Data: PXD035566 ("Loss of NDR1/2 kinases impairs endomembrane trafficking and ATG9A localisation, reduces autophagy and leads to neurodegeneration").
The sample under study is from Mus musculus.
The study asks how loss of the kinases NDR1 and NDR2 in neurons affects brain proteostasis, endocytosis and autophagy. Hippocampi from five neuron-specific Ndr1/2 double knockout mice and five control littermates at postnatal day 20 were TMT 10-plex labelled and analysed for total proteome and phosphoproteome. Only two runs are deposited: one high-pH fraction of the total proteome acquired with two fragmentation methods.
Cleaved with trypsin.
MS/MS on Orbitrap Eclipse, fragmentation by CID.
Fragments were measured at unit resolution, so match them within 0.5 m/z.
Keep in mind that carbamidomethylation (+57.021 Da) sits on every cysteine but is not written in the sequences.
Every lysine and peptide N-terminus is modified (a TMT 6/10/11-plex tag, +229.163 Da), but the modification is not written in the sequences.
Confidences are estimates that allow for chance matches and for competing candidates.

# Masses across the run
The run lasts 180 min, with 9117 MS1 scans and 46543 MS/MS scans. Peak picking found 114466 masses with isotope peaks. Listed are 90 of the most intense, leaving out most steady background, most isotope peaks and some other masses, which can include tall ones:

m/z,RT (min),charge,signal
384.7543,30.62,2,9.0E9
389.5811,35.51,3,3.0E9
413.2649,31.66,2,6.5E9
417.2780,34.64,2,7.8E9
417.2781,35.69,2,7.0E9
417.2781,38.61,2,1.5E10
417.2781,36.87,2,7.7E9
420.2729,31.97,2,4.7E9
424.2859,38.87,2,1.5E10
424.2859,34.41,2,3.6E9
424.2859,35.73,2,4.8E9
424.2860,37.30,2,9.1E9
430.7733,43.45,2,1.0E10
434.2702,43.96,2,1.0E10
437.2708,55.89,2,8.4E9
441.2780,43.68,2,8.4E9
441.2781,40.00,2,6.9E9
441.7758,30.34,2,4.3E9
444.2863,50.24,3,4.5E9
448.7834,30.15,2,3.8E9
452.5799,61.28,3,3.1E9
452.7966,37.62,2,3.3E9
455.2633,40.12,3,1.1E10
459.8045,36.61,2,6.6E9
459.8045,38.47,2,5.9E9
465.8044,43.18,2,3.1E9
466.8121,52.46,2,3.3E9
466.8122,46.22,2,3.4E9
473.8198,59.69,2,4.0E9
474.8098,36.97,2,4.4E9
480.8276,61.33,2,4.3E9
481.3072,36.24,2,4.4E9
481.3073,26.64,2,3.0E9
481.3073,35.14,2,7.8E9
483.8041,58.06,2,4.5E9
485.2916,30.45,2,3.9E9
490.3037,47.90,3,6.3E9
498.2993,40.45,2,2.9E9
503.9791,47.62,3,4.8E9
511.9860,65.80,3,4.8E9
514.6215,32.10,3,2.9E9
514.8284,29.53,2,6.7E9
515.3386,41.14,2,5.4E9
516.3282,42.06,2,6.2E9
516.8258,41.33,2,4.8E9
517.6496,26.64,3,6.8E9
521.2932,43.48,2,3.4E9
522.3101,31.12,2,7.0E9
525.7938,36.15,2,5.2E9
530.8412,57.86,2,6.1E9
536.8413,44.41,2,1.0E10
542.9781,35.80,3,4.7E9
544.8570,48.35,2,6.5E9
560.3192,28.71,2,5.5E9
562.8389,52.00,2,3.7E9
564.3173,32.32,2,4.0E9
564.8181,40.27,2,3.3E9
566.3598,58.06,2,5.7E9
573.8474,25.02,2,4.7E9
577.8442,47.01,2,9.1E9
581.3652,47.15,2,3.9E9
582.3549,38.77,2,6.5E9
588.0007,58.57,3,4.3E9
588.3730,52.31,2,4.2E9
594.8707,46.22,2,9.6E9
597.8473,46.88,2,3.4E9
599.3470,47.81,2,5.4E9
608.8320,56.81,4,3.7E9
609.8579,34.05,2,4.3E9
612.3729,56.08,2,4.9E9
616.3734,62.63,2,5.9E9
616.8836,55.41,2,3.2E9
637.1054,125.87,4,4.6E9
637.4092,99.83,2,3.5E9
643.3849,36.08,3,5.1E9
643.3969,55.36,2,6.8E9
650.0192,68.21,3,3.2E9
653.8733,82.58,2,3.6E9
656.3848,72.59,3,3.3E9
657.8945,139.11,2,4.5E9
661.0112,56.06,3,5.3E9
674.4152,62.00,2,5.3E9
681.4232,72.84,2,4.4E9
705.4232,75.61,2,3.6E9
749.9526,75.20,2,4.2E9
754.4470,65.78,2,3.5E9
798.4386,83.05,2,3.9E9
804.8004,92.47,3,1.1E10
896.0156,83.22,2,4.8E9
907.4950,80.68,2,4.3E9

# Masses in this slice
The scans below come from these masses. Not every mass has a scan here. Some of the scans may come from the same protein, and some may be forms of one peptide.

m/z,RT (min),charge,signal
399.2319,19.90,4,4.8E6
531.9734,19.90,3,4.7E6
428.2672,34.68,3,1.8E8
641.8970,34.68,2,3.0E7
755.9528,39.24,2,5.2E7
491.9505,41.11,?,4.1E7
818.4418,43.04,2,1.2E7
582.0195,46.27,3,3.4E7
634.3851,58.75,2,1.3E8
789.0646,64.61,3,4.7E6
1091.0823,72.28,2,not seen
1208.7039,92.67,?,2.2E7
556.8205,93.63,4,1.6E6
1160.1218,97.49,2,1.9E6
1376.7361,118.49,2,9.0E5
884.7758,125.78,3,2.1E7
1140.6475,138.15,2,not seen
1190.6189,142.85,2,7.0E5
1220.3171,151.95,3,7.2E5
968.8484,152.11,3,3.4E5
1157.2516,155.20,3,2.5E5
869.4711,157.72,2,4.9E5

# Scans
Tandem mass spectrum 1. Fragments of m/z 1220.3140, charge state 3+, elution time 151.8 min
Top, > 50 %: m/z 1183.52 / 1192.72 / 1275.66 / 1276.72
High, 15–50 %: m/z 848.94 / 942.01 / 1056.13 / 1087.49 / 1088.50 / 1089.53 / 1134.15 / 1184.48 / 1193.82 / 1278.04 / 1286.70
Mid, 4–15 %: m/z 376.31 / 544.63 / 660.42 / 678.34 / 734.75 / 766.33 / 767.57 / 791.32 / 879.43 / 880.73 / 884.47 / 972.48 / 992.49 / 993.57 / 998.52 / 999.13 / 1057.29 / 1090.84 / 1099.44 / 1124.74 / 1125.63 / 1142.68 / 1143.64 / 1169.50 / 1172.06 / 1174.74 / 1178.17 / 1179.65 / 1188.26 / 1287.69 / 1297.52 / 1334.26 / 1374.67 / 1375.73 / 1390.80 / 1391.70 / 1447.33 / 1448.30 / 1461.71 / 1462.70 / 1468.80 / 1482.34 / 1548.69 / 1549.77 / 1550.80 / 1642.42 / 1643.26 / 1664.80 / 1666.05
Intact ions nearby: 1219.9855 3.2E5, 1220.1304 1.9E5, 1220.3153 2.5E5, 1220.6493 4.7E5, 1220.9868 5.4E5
Annotation: 376.31 (y1); 660.42 (b4); 678.34 (b11++); 734.75 (b12++); 766.33 (y5); 791.32 (b13++); 848.94 (b14++); 879.43 (y6); 884.47 (b15++); 942.01 (b16++); 992.49 (y7); 998.52 (b17++); 1056.13 (b18++); 1099.44 (b19++); 1134.15 (b20-H2O++); 1172.06 (y21-H2O++); 1183.52 (b21-H2O++); 1192.72 (b21++); 1275.66 (y10); 1276.72 (b23++); 1334.26 (b24++); 1374.67 (y11); 1390.80 (b25++); 1447.33 (b26++); 1461.71 (y12); 1462.70 (y12 isotope); 1468.80 (b12); 1548.69 (y13); 1549.77 (y28++); 1642.42 (b30++)
Best hit: GHHVAQ[+0.9840]LDPLGILDADLDSSVPADIISSTDK
P(correct): 65%
Alternatives: none of these (35%)
From: 2-oxoglutarate dehydrogenase complex component E1 (Ogdh, Q60597), if the peptide is right

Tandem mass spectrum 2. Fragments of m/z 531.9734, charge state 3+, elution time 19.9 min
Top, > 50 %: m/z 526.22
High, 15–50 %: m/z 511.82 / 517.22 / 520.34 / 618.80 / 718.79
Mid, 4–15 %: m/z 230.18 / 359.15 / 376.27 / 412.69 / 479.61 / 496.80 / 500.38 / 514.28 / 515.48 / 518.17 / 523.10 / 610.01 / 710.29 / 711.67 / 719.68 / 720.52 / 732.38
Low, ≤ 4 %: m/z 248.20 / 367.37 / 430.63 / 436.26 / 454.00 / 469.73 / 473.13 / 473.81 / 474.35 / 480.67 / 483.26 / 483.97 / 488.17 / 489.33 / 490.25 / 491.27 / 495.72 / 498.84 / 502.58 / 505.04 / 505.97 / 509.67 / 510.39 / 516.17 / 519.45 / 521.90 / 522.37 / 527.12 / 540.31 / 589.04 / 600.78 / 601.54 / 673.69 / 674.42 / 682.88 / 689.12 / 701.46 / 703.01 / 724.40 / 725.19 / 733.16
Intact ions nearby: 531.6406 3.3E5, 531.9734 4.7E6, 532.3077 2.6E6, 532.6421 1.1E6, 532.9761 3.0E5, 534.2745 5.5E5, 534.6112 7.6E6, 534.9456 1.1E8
Annotation: 376.27 (y1); 514.28 (y2-H2O); 526.22 (parent-H2O+++); 610.01 (b9++); 618.80 (y9++)
Best hit: ERNSSGTTRK
P(correct): 85%
Alternatives: none of these (15%)
From: Protein DEK (Dek, Q7TNV0)

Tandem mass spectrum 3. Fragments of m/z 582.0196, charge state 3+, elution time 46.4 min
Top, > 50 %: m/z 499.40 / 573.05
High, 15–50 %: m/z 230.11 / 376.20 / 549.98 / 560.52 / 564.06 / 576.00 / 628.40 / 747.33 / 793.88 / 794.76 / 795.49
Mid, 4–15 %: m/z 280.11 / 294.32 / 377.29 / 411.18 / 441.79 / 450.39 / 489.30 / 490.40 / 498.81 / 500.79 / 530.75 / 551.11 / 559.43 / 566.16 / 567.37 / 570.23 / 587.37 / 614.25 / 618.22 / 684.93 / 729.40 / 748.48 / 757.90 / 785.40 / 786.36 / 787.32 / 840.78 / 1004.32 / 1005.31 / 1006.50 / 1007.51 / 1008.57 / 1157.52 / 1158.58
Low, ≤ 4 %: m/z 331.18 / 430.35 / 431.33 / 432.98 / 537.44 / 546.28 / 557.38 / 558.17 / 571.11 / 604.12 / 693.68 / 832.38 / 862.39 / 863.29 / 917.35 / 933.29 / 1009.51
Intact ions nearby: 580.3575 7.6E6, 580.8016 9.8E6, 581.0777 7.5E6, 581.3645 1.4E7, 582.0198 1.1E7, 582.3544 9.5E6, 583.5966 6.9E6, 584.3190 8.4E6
Annotation: 294.32 (b1++); 376.20 (y1); 441.79 (b4++); 489.30 (y2); 490.40 (y2 isotope); 499.40 (b5++); 530.75 (y7++); 559.43 (a1); 564.06 (b6++); 570.23 (y8-H2O++); 576.00 (parent-H2O+++); 587.37 (b1); 618.22 (y3); 628.40 (b7++); 684.93 (b8++); 729.40 (y4-H2O); 747.33 (y4); 748.48 (y4 isotope); 862.39 (y5); 1157.52 (y8); 1158.58 (y8 isotope)
Best hit: KPPTDEELK
P(correct): 99%
From: Protein DEK (Dek, Q7TNV0)

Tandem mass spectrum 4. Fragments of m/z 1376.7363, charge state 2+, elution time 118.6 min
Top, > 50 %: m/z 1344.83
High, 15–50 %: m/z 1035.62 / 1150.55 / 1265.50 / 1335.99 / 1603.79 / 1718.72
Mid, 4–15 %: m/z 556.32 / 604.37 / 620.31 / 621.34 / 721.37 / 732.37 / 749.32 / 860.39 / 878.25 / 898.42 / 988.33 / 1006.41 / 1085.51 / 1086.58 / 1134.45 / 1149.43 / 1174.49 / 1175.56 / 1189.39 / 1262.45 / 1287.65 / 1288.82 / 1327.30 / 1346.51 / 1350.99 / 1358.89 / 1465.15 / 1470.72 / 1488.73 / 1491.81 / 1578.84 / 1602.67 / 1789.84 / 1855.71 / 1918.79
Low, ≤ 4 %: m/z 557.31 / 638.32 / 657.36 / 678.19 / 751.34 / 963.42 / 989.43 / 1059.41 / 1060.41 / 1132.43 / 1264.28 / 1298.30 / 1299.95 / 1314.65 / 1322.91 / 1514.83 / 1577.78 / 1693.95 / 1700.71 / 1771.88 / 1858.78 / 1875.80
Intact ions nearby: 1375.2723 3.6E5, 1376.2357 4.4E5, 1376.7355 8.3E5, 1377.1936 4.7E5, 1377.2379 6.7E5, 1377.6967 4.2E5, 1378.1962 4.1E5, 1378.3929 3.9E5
Annotation: 604.37 (b3); 620.31 (y3); 621.34 (y3 isotope); 721.37 (y4); 732.37 (b4); 860.39 (b5); 963.42 (y6); 988.33 (b6); 989.43 (b6 isotope); 1059.41 (b7); 1132.43 (y8-NH3); 1149.43 (y8); 1174.49 (b8); 1175.56 (b8 isotope); 1287.65 (b9); 1470.72 (b11-NH3); 1577.78 (y12); 1602.67 (b12); 1771.88 (b14-NH3)
Best hit: QFVQQQADLSIDSVELTPM[+15.9949]K via the M+1 peak
P(correct): 85%
Alternatives: QFVQQQADLSIDSVELTP[+15.9949]MK via the M+1 peak (10%)
The doubt is over which residue is modified.
From: Hyccin 2 (Hycc2, Q8C729)

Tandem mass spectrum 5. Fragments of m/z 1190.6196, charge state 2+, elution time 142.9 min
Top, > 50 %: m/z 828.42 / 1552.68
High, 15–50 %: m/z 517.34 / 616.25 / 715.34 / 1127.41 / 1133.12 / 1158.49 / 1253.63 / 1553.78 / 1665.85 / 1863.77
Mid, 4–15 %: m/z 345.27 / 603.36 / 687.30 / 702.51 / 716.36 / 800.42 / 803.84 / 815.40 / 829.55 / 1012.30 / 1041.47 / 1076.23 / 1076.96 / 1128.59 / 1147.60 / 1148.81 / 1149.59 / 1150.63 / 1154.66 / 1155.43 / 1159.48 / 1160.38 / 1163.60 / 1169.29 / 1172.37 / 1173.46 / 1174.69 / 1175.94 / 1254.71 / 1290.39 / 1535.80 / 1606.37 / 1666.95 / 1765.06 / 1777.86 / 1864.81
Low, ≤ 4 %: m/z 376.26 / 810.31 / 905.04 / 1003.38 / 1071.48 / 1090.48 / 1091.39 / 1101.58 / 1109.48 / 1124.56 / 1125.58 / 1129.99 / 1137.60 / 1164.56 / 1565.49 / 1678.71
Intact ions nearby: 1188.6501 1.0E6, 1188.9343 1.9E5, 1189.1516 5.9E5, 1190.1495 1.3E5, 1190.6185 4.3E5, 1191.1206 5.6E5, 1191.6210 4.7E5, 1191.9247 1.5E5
Annotation: 345.27 (b1); 517.34 (b3); 603.36 (y6); 616.25 (b4); 687.30 (a5); 702.51 (y7); 715.34 (b5); 716.36 (b5 isotope); 800.42 (a6); 810.31 (b6-H2O); 815.40 (y8); 828.42 (b6); 829.55 (b6 isotope); 1090.48 (y10); 1109.48 (b9-H2O); 1127.41 (b9); 1128.59 (b9 isotope); 1253.63 (y11); 1254.71 (y11 isotope); 1535.80 (y14-NH3); 1552.68 (y14); 1553.78 (y14 isotope); 1665.85 (y15); 1666.95 (y15 isotope); 1678.71 (b13); 1765.06 (y16); 1777.86 (b14); 1863.77 (y17); 1864.81 (y17 isotope)
Best hit: N[+0.9840]GDVVIPSDYFQIVGGSNLR
P(correct): 98%
From: Netrin receptor DCC (Dcc, P70211)

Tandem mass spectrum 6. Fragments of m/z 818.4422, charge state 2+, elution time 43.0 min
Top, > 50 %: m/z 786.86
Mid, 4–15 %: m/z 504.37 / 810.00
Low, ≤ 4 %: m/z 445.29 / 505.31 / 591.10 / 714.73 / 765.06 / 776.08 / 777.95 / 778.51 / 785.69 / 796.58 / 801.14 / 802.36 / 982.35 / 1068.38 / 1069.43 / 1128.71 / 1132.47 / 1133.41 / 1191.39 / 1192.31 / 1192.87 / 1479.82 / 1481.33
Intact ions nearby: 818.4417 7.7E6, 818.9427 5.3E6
Annotation: 445.29 (b2); 504.37 (y3); 796.58 (b6-NH3); 1132.47 (b9)
Best hit: NTPISAM[+15.9949]GDAGK
P(correct): 60%
Alternatives: none of these (40%)
From: MAP7 domain-containing protein 2 (Map7d2, A2AG50), if the peptide is right

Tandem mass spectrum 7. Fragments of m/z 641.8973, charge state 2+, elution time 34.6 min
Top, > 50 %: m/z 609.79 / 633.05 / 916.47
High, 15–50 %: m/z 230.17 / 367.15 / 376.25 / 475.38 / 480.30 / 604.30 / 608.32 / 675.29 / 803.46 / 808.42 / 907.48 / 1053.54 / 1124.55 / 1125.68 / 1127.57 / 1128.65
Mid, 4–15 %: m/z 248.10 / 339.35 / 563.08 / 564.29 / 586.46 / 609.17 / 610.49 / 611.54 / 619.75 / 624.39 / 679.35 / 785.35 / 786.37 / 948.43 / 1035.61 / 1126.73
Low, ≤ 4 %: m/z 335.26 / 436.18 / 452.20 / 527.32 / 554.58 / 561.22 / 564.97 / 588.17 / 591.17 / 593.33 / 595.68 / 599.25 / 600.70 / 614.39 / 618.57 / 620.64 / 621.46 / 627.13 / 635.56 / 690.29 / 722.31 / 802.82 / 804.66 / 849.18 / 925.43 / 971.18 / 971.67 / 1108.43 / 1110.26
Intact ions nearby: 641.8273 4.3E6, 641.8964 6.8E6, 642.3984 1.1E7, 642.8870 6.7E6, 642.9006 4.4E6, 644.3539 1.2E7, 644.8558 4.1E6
Annotation: 367.15 (b1); 376.25 (y1); 452.20 (a2); 475.38 (y2); 480.30 (b2); 604.30 (y3); 608.32 (b3); 609.17 (b3 isotope); 633.05 (parent-H2O++); 675.29 (y4); 679.35 (b4); 785.35 (y5-H2O); 803.46 (y5); 808.42 (b5); 907.48 (b6); 916.47 (y6)
Best hit: HLQAEVK
P(correct): 99%
From: Kalirin (Kalrn, A2CG49) (or a close relative)

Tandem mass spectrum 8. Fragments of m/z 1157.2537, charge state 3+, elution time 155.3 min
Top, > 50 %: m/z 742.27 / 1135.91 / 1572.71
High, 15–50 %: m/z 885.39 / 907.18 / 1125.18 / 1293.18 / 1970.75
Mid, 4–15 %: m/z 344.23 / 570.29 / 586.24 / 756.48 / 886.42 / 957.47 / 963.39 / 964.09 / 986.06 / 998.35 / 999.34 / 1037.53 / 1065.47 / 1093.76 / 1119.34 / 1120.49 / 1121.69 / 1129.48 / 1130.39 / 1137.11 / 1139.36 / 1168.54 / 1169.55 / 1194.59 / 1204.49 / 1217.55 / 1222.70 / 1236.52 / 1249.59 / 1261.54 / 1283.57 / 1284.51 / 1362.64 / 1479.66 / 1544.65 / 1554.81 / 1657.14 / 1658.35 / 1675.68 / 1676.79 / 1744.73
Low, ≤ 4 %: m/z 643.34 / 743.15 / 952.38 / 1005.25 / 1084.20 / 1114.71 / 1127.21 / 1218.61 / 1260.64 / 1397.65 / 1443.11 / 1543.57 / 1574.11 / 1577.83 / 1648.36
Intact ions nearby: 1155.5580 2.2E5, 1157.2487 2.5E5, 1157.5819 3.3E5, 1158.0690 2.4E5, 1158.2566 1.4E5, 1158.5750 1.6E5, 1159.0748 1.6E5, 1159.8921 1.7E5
Annotation: 586.24 (y4); 643.34 (b4); 756.48 (b5); 885.39 (y7); 886.42 (y7 isotope); 907.18 (b15++); 963.39 (b16++); 998.35 (y8); 999.34 (y8 isotope); 1093.76 (b18++); 1168.54 (y10); 1169.55 (y10 isotope); 1217.55 (b10); 1218.61 (b10 isotope); 1236.52 (b21++); 1283.57 (y11); 1284.51 (y11 isotope); 1543.57 (y13); 1554.81 (y28-H2O++); 1574.11 (b27++); 1675.68 (b14); 1676.79 (b14 isotope)
Best hit: LSNVISSATDTEEVHIM[+15.9949]LDGLLPSDTYFR via the M+1 peak
P(correct): 75%
Alternatives: LSN[+0.9840]VISSATDTEEVHIM[+15.9949]LDGLLPSDTYFR (15%)
The 1 Da shift has two readings: isotope or deamidation.
From: Calcium-independent phospholipase A2-gamma (Pnpla8, Q8K1N1)

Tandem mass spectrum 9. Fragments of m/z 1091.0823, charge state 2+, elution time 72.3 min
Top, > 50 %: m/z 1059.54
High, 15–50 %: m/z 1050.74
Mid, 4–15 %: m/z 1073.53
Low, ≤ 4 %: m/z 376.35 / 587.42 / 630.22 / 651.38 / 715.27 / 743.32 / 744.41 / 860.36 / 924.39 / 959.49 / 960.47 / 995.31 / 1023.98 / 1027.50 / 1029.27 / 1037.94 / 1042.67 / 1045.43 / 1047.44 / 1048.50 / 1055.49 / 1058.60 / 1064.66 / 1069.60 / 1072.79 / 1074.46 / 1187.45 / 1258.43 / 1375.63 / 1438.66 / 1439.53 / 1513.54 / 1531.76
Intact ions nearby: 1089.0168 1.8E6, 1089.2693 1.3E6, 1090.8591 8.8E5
Annotation: 959.49 (b7)
Best hit: TNQGISELNASSVGM[+15.9949]AK
P(correct): 90%
From: Phosphorylase b kinase regulatory subunit alpha, skeletal muscle isoform (Phka1, P18826)

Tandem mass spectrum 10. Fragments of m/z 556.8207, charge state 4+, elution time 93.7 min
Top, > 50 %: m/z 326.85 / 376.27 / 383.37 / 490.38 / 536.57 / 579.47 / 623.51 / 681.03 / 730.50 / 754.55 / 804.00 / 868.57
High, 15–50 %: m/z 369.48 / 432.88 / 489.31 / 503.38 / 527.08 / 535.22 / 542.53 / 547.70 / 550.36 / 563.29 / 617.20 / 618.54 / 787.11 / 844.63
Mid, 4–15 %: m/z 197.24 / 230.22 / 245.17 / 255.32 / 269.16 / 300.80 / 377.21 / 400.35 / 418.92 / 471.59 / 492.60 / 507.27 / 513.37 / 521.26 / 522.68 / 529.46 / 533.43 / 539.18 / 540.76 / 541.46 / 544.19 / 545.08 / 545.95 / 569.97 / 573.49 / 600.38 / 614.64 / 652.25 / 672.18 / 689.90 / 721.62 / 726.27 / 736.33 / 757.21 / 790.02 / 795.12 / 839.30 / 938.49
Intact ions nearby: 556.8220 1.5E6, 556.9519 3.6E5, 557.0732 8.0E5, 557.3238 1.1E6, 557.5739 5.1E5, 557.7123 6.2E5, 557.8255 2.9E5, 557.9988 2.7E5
Annotation: 245.17 (y2++); 269.16 (b3++); 326.85 (b4++); 376.27 (y1); 377.21 (y1 isotope); 383.37 (b5++); 400.35 (b2); 432.88 (b6++); 489.31 (y2); 490.38 (b7++); 503.38 (b12+++); 536.57 (b13+++); 579.47 (b14+++); 600.38 (y3-H2O); 617.20 (b15+++); 618.54 (y3); 623.51 (y9++); 652.25 (b4); 681.03 (y10++); 726.27 (b11++); 730.50 (y11++); 754.55 (b12++); 787.11 (y12++); 804.00 (b13++); 844.63 (y13++); 868.57 (b14++)
Best hit: GLHDLVDIRDSGVEIK
P(correct): 99%
From: Bromodomain-containing protein 8 (Brd8, Q8R3B7)

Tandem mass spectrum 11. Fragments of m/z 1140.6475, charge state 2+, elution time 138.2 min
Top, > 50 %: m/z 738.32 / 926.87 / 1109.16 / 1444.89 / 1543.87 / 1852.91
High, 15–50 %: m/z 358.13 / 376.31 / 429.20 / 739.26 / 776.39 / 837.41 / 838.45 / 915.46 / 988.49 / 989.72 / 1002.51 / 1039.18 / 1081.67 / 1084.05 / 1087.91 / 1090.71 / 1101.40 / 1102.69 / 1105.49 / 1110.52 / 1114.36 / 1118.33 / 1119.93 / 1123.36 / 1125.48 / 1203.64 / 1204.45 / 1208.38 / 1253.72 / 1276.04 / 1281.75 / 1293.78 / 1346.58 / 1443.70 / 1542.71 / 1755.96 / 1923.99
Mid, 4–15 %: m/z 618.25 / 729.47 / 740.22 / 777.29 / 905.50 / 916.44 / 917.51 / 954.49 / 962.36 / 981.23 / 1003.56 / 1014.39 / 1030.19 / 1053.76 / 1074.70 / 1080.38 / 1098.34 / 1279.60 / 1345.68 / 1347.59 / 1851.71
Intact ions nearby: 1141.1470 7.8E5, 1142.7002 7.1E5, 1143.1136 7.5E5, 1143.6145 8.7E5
Annotation: 358.13 (b1); 376.31 (y1); 429.20 (b2); 618.25 (y3); 738.32 (b5); 739.26 (b5 isotope); 776.39 (y5); 777.29 (y5 isotope); 837.41 (b6); 838.45 (b6 isotope); 917.51 (b7-NH3 or y16-H2O++); 926.87 (y16++); 988.49 (y7); 1346.58 (y11); 1347.59 (y11 isotope); 1443.70 (y12); 1542.71 (y13)
Best hit: QAPPDVPTAADLVSAIEK
P(correct): 99%
From: Kalirin (Kalrn, A2CG49)

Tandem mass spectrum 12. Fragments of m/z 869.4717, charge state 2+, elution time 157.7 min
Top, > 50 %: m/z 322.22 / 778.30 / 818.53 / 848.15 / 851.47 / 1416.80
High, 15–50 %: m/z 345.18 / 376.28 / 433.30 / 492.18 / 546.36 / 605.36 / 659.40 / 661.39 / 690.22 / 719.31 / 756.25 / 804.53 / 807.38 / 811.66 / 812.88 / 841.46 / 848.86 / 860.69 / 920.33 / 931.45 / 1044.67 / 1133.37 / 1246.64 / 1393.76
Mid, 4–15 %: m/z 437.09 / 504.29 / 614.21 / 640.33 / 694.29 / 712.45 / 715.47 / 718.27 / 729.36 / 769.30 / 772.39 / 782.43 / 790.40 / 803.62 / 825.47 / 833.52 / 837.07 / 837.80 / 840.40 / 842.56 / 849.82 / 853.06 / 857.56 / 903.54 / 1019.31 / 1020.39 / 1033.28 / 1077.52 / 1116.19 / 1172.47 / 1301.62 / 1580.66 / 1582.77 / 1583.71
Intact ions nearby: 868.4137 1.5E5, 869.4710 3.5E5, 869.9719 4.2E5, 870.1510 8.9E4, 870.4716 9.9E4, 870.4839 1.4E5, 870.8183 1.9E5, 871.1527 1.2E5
Annotation: 322.22 (y2); 345.18 (b1); 437.09 (y3); 492.18 (b2); 605.36 (b3); 694.29 (y5); 719.31 (b4); 790.40 (y6-NH3 or a5); 807.38 (y6); 818.53 (b5); 860.69 (parent-H2O++); 903.54 (a6 or y7-NH3); 920.33 (y7); 931.45 (b6); 1044.67 (b7); 1246.64 (y10); 1301.62 (b9); 1393.76 (y11); 1416.80 (b10)
Best hit: DFINVILQEDFR
P(correct): 99%
From: Kalirin (Kalrn, A2CG49)

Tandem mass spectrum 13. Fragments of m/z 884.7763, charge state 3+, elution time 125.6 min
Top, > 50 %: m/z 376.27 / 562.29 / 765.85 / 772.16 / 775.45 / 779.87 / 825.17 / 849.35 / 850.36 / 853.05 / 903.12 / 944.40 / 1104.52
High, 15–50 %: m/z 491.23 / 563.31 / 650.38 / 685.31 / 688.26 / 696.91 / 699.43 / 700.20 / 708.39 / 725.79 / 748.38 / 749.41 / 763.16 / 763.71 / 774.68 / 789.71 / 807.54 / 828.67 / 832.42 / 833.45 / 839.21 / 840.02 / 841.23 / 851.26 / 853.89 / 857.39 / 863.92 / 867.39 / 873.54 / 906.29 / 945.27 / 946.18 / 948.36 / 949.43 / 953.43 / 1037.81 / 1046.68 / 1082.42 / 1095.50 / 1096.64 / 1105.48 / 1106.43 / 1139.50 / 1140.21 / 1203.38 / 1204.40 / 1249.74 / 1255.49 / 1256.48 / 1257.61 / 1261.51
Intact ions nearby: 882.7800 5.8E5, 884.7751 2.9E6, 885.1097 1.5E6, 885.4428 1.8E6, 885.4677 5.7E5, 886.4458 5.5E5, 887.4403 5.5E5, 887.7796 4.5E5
Annotation: 376.27 (y1); 491.23 (y2); 562.29 (y3); 563.31 (y3 isotope); 650.38 (b3); 696.91 (y9++); 699.43 (b10++); 725.79 (y10++); 748.38 (y4); 749.41 (y4 isotope); 849.35 (y5); 850.36 (y5 isotope); 853.05 (b12++); 948.36 (y6); 953.43 (b14++); 1095.50 (y7); 1104.52 (b7); 1139.50 (b17++); 1255.49 (y8)
Best hit: YEQLPEDVGHCFVTWADK
P(correct): 99%
From: Kalirin (Kalrn, A2CG49) (or a close relative)

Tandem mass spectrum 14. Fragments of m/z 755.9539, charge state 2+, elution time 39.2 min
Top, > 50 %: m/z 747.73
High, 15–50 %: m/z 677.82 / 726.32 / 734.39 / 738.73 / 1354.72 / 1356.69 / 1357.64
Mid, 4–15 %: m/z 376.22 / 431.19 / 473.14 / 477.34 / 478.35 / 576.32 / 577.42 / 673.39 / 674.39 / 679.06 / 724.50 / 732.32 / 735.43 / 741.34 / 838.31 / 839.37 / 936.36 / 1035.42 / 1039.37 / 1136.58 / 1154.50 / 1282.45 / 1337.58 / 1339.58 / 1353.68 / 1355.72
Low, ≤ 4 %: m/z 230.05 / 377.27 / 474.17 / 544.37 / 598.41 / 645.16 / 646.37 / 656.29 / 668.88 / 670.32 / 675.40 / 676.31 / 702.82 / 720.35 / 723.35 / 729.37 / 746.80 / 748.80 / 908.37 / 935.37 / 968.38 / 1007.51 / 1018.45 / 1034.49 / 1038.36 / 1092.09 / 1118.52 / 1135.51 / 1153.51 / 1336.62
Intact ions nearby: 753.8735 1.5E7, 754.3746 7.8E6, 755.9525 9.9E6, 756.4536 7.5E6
Annotation: 376.22 (y1); 377.27 (y1 isotope); 473.14 (b2); 477.34 (y2); 544.37 (b3); 576.32 (y3); 656.29 (b4-NH3); 673.39 (b4); 674.39 (b4 isotope); 747.73 (parent-NH3++); 838.31 (y5); 935.37 (b6); 1034.49 (b7); 1118.52 (b8-NH3); 1135.51 (b8)
Best hit: SRAEYVVTK
P(correct): 99%
From: NADH dehydrogenase [ubiquinone] iron-sulfur protein 7, mitochondrial (Ndufs7, Q9DC70)

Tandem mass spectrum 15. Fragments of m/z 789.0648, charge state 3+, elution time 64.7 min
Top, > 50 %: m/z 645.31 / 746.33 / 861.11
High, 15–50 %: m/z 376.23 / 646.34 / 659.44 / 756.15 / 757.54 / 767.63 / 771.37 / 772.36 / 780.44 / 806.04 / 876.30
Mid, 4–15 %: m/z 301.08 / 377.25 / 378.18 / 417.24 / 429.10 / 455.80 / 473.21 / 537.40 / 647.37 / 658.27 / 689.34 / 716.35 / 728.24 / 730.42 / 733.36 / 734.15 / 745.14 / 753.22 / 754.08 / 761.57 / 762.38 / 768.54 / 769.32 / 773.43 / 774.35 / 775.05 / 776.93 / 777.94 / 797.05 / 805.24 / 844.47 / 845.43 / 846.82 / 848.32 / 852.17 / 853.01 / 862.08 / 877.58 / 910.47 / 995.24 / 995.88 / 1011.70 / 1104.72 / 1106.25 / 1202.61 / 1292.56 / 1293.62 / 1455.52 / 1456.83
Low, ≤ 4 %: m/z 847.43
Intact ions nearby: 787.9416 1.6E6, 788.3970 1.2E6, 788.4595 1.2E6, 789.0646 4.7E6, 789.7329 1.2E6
Annotation: 376.23 (y1); 377.25 (y1 isotope); 455.80 (y6++); 473.21 (y2-H2O); 537.40 (y7++); 645.31 (y4); 646.34 (y4 isotope); 659.44 (y9-H2O++); 728.24 (b12++); 745.14 (y11++); 771.37 (b6-H2O); 797.05 (b13++); 852.17 (b14-H2O++ or b14-NH3++); 861.11 (b14++); 876.30 (b7); 910.47 (y6); 1292.56 (b11); 1293.62 (b11 isotope); 1455.52 (b12)
Best hit: ISTSNGSPGFDYHQPGDK
P(correct): 90%
From: Kalirin (Kalrn, A2CG49)

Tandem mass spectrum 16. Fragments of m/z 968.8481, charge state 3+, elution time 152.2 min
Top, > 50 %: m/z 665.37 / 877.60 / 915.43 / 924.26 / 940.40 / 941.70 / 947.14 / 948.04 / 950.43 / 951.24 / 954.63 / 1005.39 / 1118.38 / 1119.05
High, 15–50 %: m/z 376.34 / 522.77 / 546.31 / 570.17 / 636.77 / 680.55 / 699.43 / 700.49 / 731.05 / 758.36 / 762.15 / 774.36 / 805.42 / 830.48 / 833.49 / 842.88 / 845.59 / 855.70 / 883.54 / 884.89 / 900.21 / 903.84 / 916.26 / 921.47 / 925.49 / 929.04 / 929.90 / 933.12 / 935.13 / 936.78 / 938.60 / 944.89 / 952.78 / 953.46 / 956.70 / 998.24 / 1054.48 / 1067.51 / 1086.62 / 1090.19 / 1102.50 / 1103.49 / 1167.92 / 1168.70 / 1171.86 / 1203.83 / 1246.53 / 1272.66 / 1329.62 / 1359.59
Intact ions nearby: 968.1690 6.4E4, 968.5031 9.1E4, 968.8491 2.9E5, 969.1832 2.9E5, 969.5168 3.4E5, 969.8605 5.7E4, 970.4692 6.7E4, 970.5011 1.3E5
Annotation: 376.34 (y1); 636.77 (y9++); 665.37 (y3); 680.55 (b11++); 731.05 (b12++); 762.15 (y4); 833.49 (b5); 884.89 (b16-H2O++); 950.43 (y16++ or b17++); 1005.39 (y6); 1118.38 (y7); 1167.92 (y20++); 1246.53 (b10); 1272.66 (y9); 1329.62 (y10); 1359.59 (b11)
Best hit: VLEYVATGALLTDGPGLQDPCEK
P(correct): 99%
From: Zinc finger RNA binding protein 2 (Zfr2, E9Q5M4)

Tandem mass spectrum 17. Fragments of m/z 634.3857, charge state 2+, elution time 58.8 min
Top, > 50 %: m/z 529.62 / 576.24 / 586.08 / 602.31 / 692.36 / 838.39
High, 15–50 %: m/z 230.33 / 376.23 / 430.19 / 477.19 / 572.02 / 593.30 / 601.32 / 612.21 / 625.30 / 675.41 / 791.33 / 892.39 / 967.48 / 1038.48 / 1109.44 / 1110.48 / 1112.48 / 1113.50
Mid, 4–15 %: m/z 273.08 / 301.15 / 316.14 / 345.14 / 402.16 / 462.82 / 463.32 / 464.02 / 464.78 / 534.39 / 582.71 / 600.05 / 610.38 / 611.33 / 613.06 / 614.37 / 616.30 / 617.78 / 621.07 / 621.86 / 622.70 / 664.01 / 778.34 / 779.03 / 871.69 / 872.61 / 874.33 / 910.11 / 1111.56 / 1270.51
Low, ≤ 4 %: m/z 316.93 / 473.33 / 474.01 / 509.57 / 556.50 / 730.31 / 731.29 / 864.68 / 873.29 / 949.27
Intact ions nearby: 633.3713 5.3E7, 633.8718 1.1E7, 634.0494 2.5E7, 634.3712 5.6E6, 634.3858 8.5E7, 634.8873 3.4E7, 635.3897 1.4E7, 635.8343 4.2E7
Relative to scan 14, this peptide measures about 243.14 Da lighter. Shared peaks include scan 14's y1, y2, y3 and y5. Moved by the same mass: that scan's b3 to 301.15 (b1 here), b4 to 430.19 (b2 here), b6 to 692.36 (b4 here), b7 to 791.33 (b5 here), b8 to 892.39 (b6 here).
Annotation: 273.08 (a1); 301.15 (b1); 376.23 (y1); 402.16 (a2); 430.19 (b2); 477.19 (y2); 576.24 (y3); 593.30 (b3); 625.30 (parent-H2O++); 675.41 (y4); 692.36 (b4); 791.33 (b5); 838.39 (y5); 874.33 (b6-H2O); 892.39 (b6); 967.48 (y6)
Best hit: AEYVVTK
P(correct): 99%
From: NADH dehydrogenase [ubiquinone] iron-sulfur protein 7, mitochondrial (Ndufs7, Q9DC70)

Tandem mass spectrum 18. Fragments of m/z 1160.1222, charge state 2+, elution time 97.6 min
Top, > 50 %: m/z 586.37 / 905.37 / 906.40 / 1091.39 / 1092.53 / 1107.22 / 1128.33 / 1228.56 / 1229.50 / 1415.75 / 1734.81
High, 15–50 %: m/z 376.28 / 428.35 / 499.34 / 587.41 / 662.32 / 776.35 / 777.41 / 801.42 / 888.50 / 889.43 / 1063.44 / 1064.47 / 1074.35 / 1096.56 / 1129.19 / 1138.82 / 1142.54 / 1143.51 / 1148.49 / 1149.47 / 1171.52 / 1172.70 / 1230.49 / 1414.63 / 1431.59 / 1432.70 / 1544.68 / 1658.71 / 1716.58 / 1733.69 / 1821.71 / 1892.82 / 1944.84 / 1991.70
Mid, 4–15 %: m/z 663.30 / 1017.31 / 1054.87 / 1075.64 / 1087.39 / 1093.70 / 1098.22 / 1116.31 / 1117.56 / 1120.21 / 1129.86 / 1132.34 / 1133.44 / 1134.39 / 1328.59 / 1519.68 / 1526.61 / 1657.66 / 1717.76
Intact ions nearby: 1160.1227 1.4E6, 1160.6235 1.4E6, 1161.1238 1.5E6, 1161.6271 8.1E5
Annotation: 376.28 (y1); 428.35 (b2); 499.34 (b3); 586.37 (y3); 587.41 (y3 isotope); 662.32 (b4); 663.30 (b4 isotope); 776.35 (b5); 801.42 (y5); 888.50 (y6); 889.43 (y6 isotope); 905.37 (b6); 906.40 (b6 isotope); 1063.44 (a7); 1074.35 (b7-NH3 or y8); 1091.39 (b7); 1148.49 (b8); 1149.47 (b8 isotope); 1171.52 (y9); 1228.56 (y10); 1414.63 (y11); 1431.59 (b11); 1526.61 (y12-NH3); 1657.66 (y13); 1733.69 (b14)
Best hit: VVAYNEWGPGESSQPIK
P(correct): 99%
From: Netrin receptor DCC (Dcc, P70211)

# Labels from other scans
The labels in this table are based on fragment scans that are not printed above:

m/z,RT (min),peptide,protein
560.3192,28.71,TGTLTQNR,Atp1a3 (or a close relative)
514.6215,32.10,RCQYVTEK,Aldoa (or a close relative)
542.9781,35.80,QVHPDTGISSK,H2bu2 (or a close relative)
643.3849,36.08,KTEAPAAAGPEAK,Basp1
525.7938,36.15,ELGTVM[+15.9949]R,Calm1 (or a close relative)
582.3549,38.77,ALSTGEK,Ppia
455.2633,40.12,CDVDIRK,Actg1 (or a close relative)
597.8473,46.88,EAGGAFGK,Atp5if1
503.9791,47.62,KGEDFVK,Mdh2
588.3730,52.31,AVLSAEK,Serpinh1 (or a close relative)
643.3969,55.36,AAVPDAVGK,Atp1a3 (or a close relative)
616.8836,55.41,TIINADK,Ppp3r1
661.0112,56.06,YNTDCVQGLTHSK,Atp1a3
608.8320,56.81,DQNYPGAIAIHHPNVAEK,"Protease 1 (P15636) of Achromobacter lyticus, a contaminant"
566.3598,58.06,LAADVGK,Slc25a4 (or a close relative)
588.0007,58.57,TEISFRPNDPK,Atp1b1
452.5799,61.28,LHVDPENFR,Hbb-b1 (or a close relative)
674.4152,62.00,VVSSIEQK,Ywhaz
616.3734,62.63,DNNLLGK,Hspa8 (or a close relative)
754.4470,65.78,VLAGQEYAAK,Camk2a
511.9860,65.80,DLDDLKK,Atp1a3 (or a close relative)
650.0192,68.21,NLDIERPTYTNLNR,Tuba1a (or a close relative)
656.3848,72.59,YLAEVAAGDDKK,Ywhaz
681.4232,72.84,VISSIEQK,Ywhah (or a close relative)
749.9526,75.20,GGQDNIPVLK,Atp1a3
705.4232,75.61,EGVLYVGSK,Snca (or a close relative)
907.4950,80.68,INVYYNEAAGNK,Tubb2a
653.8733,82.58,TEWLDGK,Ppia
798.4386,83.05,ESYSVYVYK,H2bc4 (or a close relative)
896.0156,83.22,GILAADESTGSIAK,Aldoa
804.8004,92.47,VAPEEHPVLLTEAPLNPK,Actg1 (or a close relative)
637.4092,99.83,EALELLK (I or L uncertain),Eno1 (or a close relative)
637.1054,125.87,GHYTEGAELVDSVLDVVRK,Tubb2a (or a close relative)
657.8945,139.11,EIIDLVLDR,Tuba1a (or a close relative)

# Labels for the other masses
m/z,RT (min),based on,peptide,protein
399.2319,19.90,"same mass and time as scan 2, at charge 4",ERNSSGTTRK,Dek
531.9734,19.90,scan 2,ERNSSGTTRK,Dek
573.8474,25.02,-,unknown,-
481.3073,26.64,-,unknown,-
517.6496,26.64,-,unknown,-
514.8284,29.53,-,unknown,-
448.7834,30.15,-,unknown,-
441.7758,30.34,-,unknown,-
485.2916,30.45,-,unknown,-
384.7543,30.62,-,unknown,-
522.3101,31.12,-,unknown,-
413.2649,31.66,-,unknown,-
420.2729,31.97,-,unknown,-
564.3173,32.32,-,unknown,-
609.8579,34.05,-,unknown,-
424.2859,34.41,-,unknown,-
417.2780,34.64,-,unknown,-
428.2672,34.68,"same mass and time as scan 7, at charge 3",HLQAEVK,Kalrn (or a close relative)
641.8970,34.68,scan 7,HLQAEVK,Kalrn (or a close relative)
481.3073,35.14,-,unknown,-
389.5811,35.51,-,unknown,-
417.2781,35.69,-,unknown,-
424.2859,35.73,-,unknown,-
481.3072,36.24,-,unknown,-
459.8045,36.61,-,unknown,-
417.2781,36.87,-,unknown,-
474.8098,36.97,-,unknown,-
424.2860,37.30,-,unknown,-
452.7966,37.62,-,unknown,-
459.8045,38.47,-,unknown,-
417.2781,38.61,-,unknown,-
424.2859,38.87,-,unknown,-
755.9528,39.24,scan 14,SRAEYVVTK,Ndufs7
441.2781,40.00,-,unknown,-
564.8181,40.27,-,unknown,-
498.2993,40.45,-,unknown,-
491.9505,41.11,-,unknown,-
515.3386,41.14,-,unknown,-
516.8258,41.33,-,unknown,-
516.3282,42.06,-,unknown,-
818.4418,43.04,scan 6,NTPISAM[+15.9949]GDAGK (uncertain),"Map7d2, if the peptide is right"
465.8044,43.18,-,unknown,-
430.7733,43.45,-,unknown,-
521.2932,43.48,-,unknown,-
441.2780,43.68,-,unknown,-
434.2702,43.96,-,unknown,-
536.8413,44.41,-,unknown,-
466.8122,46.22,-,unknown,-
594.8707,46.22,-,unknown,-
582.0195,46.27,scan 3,KPPTDEELK,Dek
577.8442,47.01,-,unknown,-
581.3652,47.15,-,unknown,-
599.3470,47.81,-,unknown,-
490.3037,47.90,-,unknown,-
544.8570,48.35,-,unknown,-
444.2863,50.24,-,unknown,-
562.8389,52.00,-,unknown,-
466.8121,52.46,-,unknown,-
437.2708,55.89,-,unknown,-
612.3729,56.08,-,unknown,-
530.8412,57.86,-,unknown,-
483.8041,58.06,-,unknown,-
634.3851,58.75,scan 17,AEYVVTK,Ndufs7
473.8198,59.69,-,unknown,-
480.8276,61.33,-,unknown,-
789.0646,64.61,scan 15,ISTSNGSPGFDYHQPGDK,Kalrn
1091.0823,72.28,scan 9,TNQGISELNASSVGM[+15.9949]AK,Phka1
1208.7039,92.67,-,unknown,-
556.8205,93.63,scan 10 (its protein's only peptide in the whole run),GLHDLVDIRDSGVEIK,Brd8 (rests on one peptide)
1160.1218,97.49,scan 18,VVAYNEWGPGESSQPIK,Dcc
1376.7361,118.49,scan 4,QFVQQQADLSIDSVELTPM[+15.9949]K via the M+1 peak (site uncertain),Hycc2
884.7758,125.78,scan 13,YEQLPEDVGHCFVTWADK,Kalrn (or a close relative)
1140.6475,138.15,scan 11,QAPPDVPTAADLVSAIEK,Kalrn
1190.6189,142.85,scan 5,N[+0.9840]GDVVIPSDYFQIVGGSNLR,Dcc
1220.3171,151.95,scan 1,GHHVAQ[+0.9840]LDPLGILDADLDSSVPADIISSTDK (uncertain),"Ogdh, if the peptide is right"
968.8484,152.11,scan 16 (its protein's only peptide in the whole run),VLEYVATGALLTDGPGLQDPCEK,Zfr2 (rests on one peptide)
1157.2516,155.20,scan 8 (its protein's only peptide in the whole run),LSNVISSATDTEEVHIM[+15.9949]LDGLLPSDTYFR via the M+1 peak (uncertain),Pnpla8 (rests on one peptide)
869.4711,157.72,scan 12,DFINVILQEDFR,Kalrn

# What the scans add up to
- Scans 2 and 3: 2 peptides of Protein DEK (Dek, Q7TNV0). These scans cover residues 211-220 and 323-331 of its 380 residues.
- Scans 5 and 18: 2 peptides of Netrin receptor DCC (Dcc, P70211). These scans cover residues 367-386 and 502-518 of its 1447 residues.
- Scans 7, 11, 12, 13 and 15: 5 peptides of Kalirin (Kalrn, A2CG49). These scans cover residues 876-882, 1324-1341, 1835-1852, 2262-2279 and 2885-2896 of its 2964 residues. 2 of the peptides could also come from a close relative.
- Scans 14 and 17: 2 peptides of NADH dehydrogenase [ubiquinone] iron-sulfur protein 7, mitochondrial (Ndufs7, Q9DC70). These scans cover residues 69-77 of its 224 residues.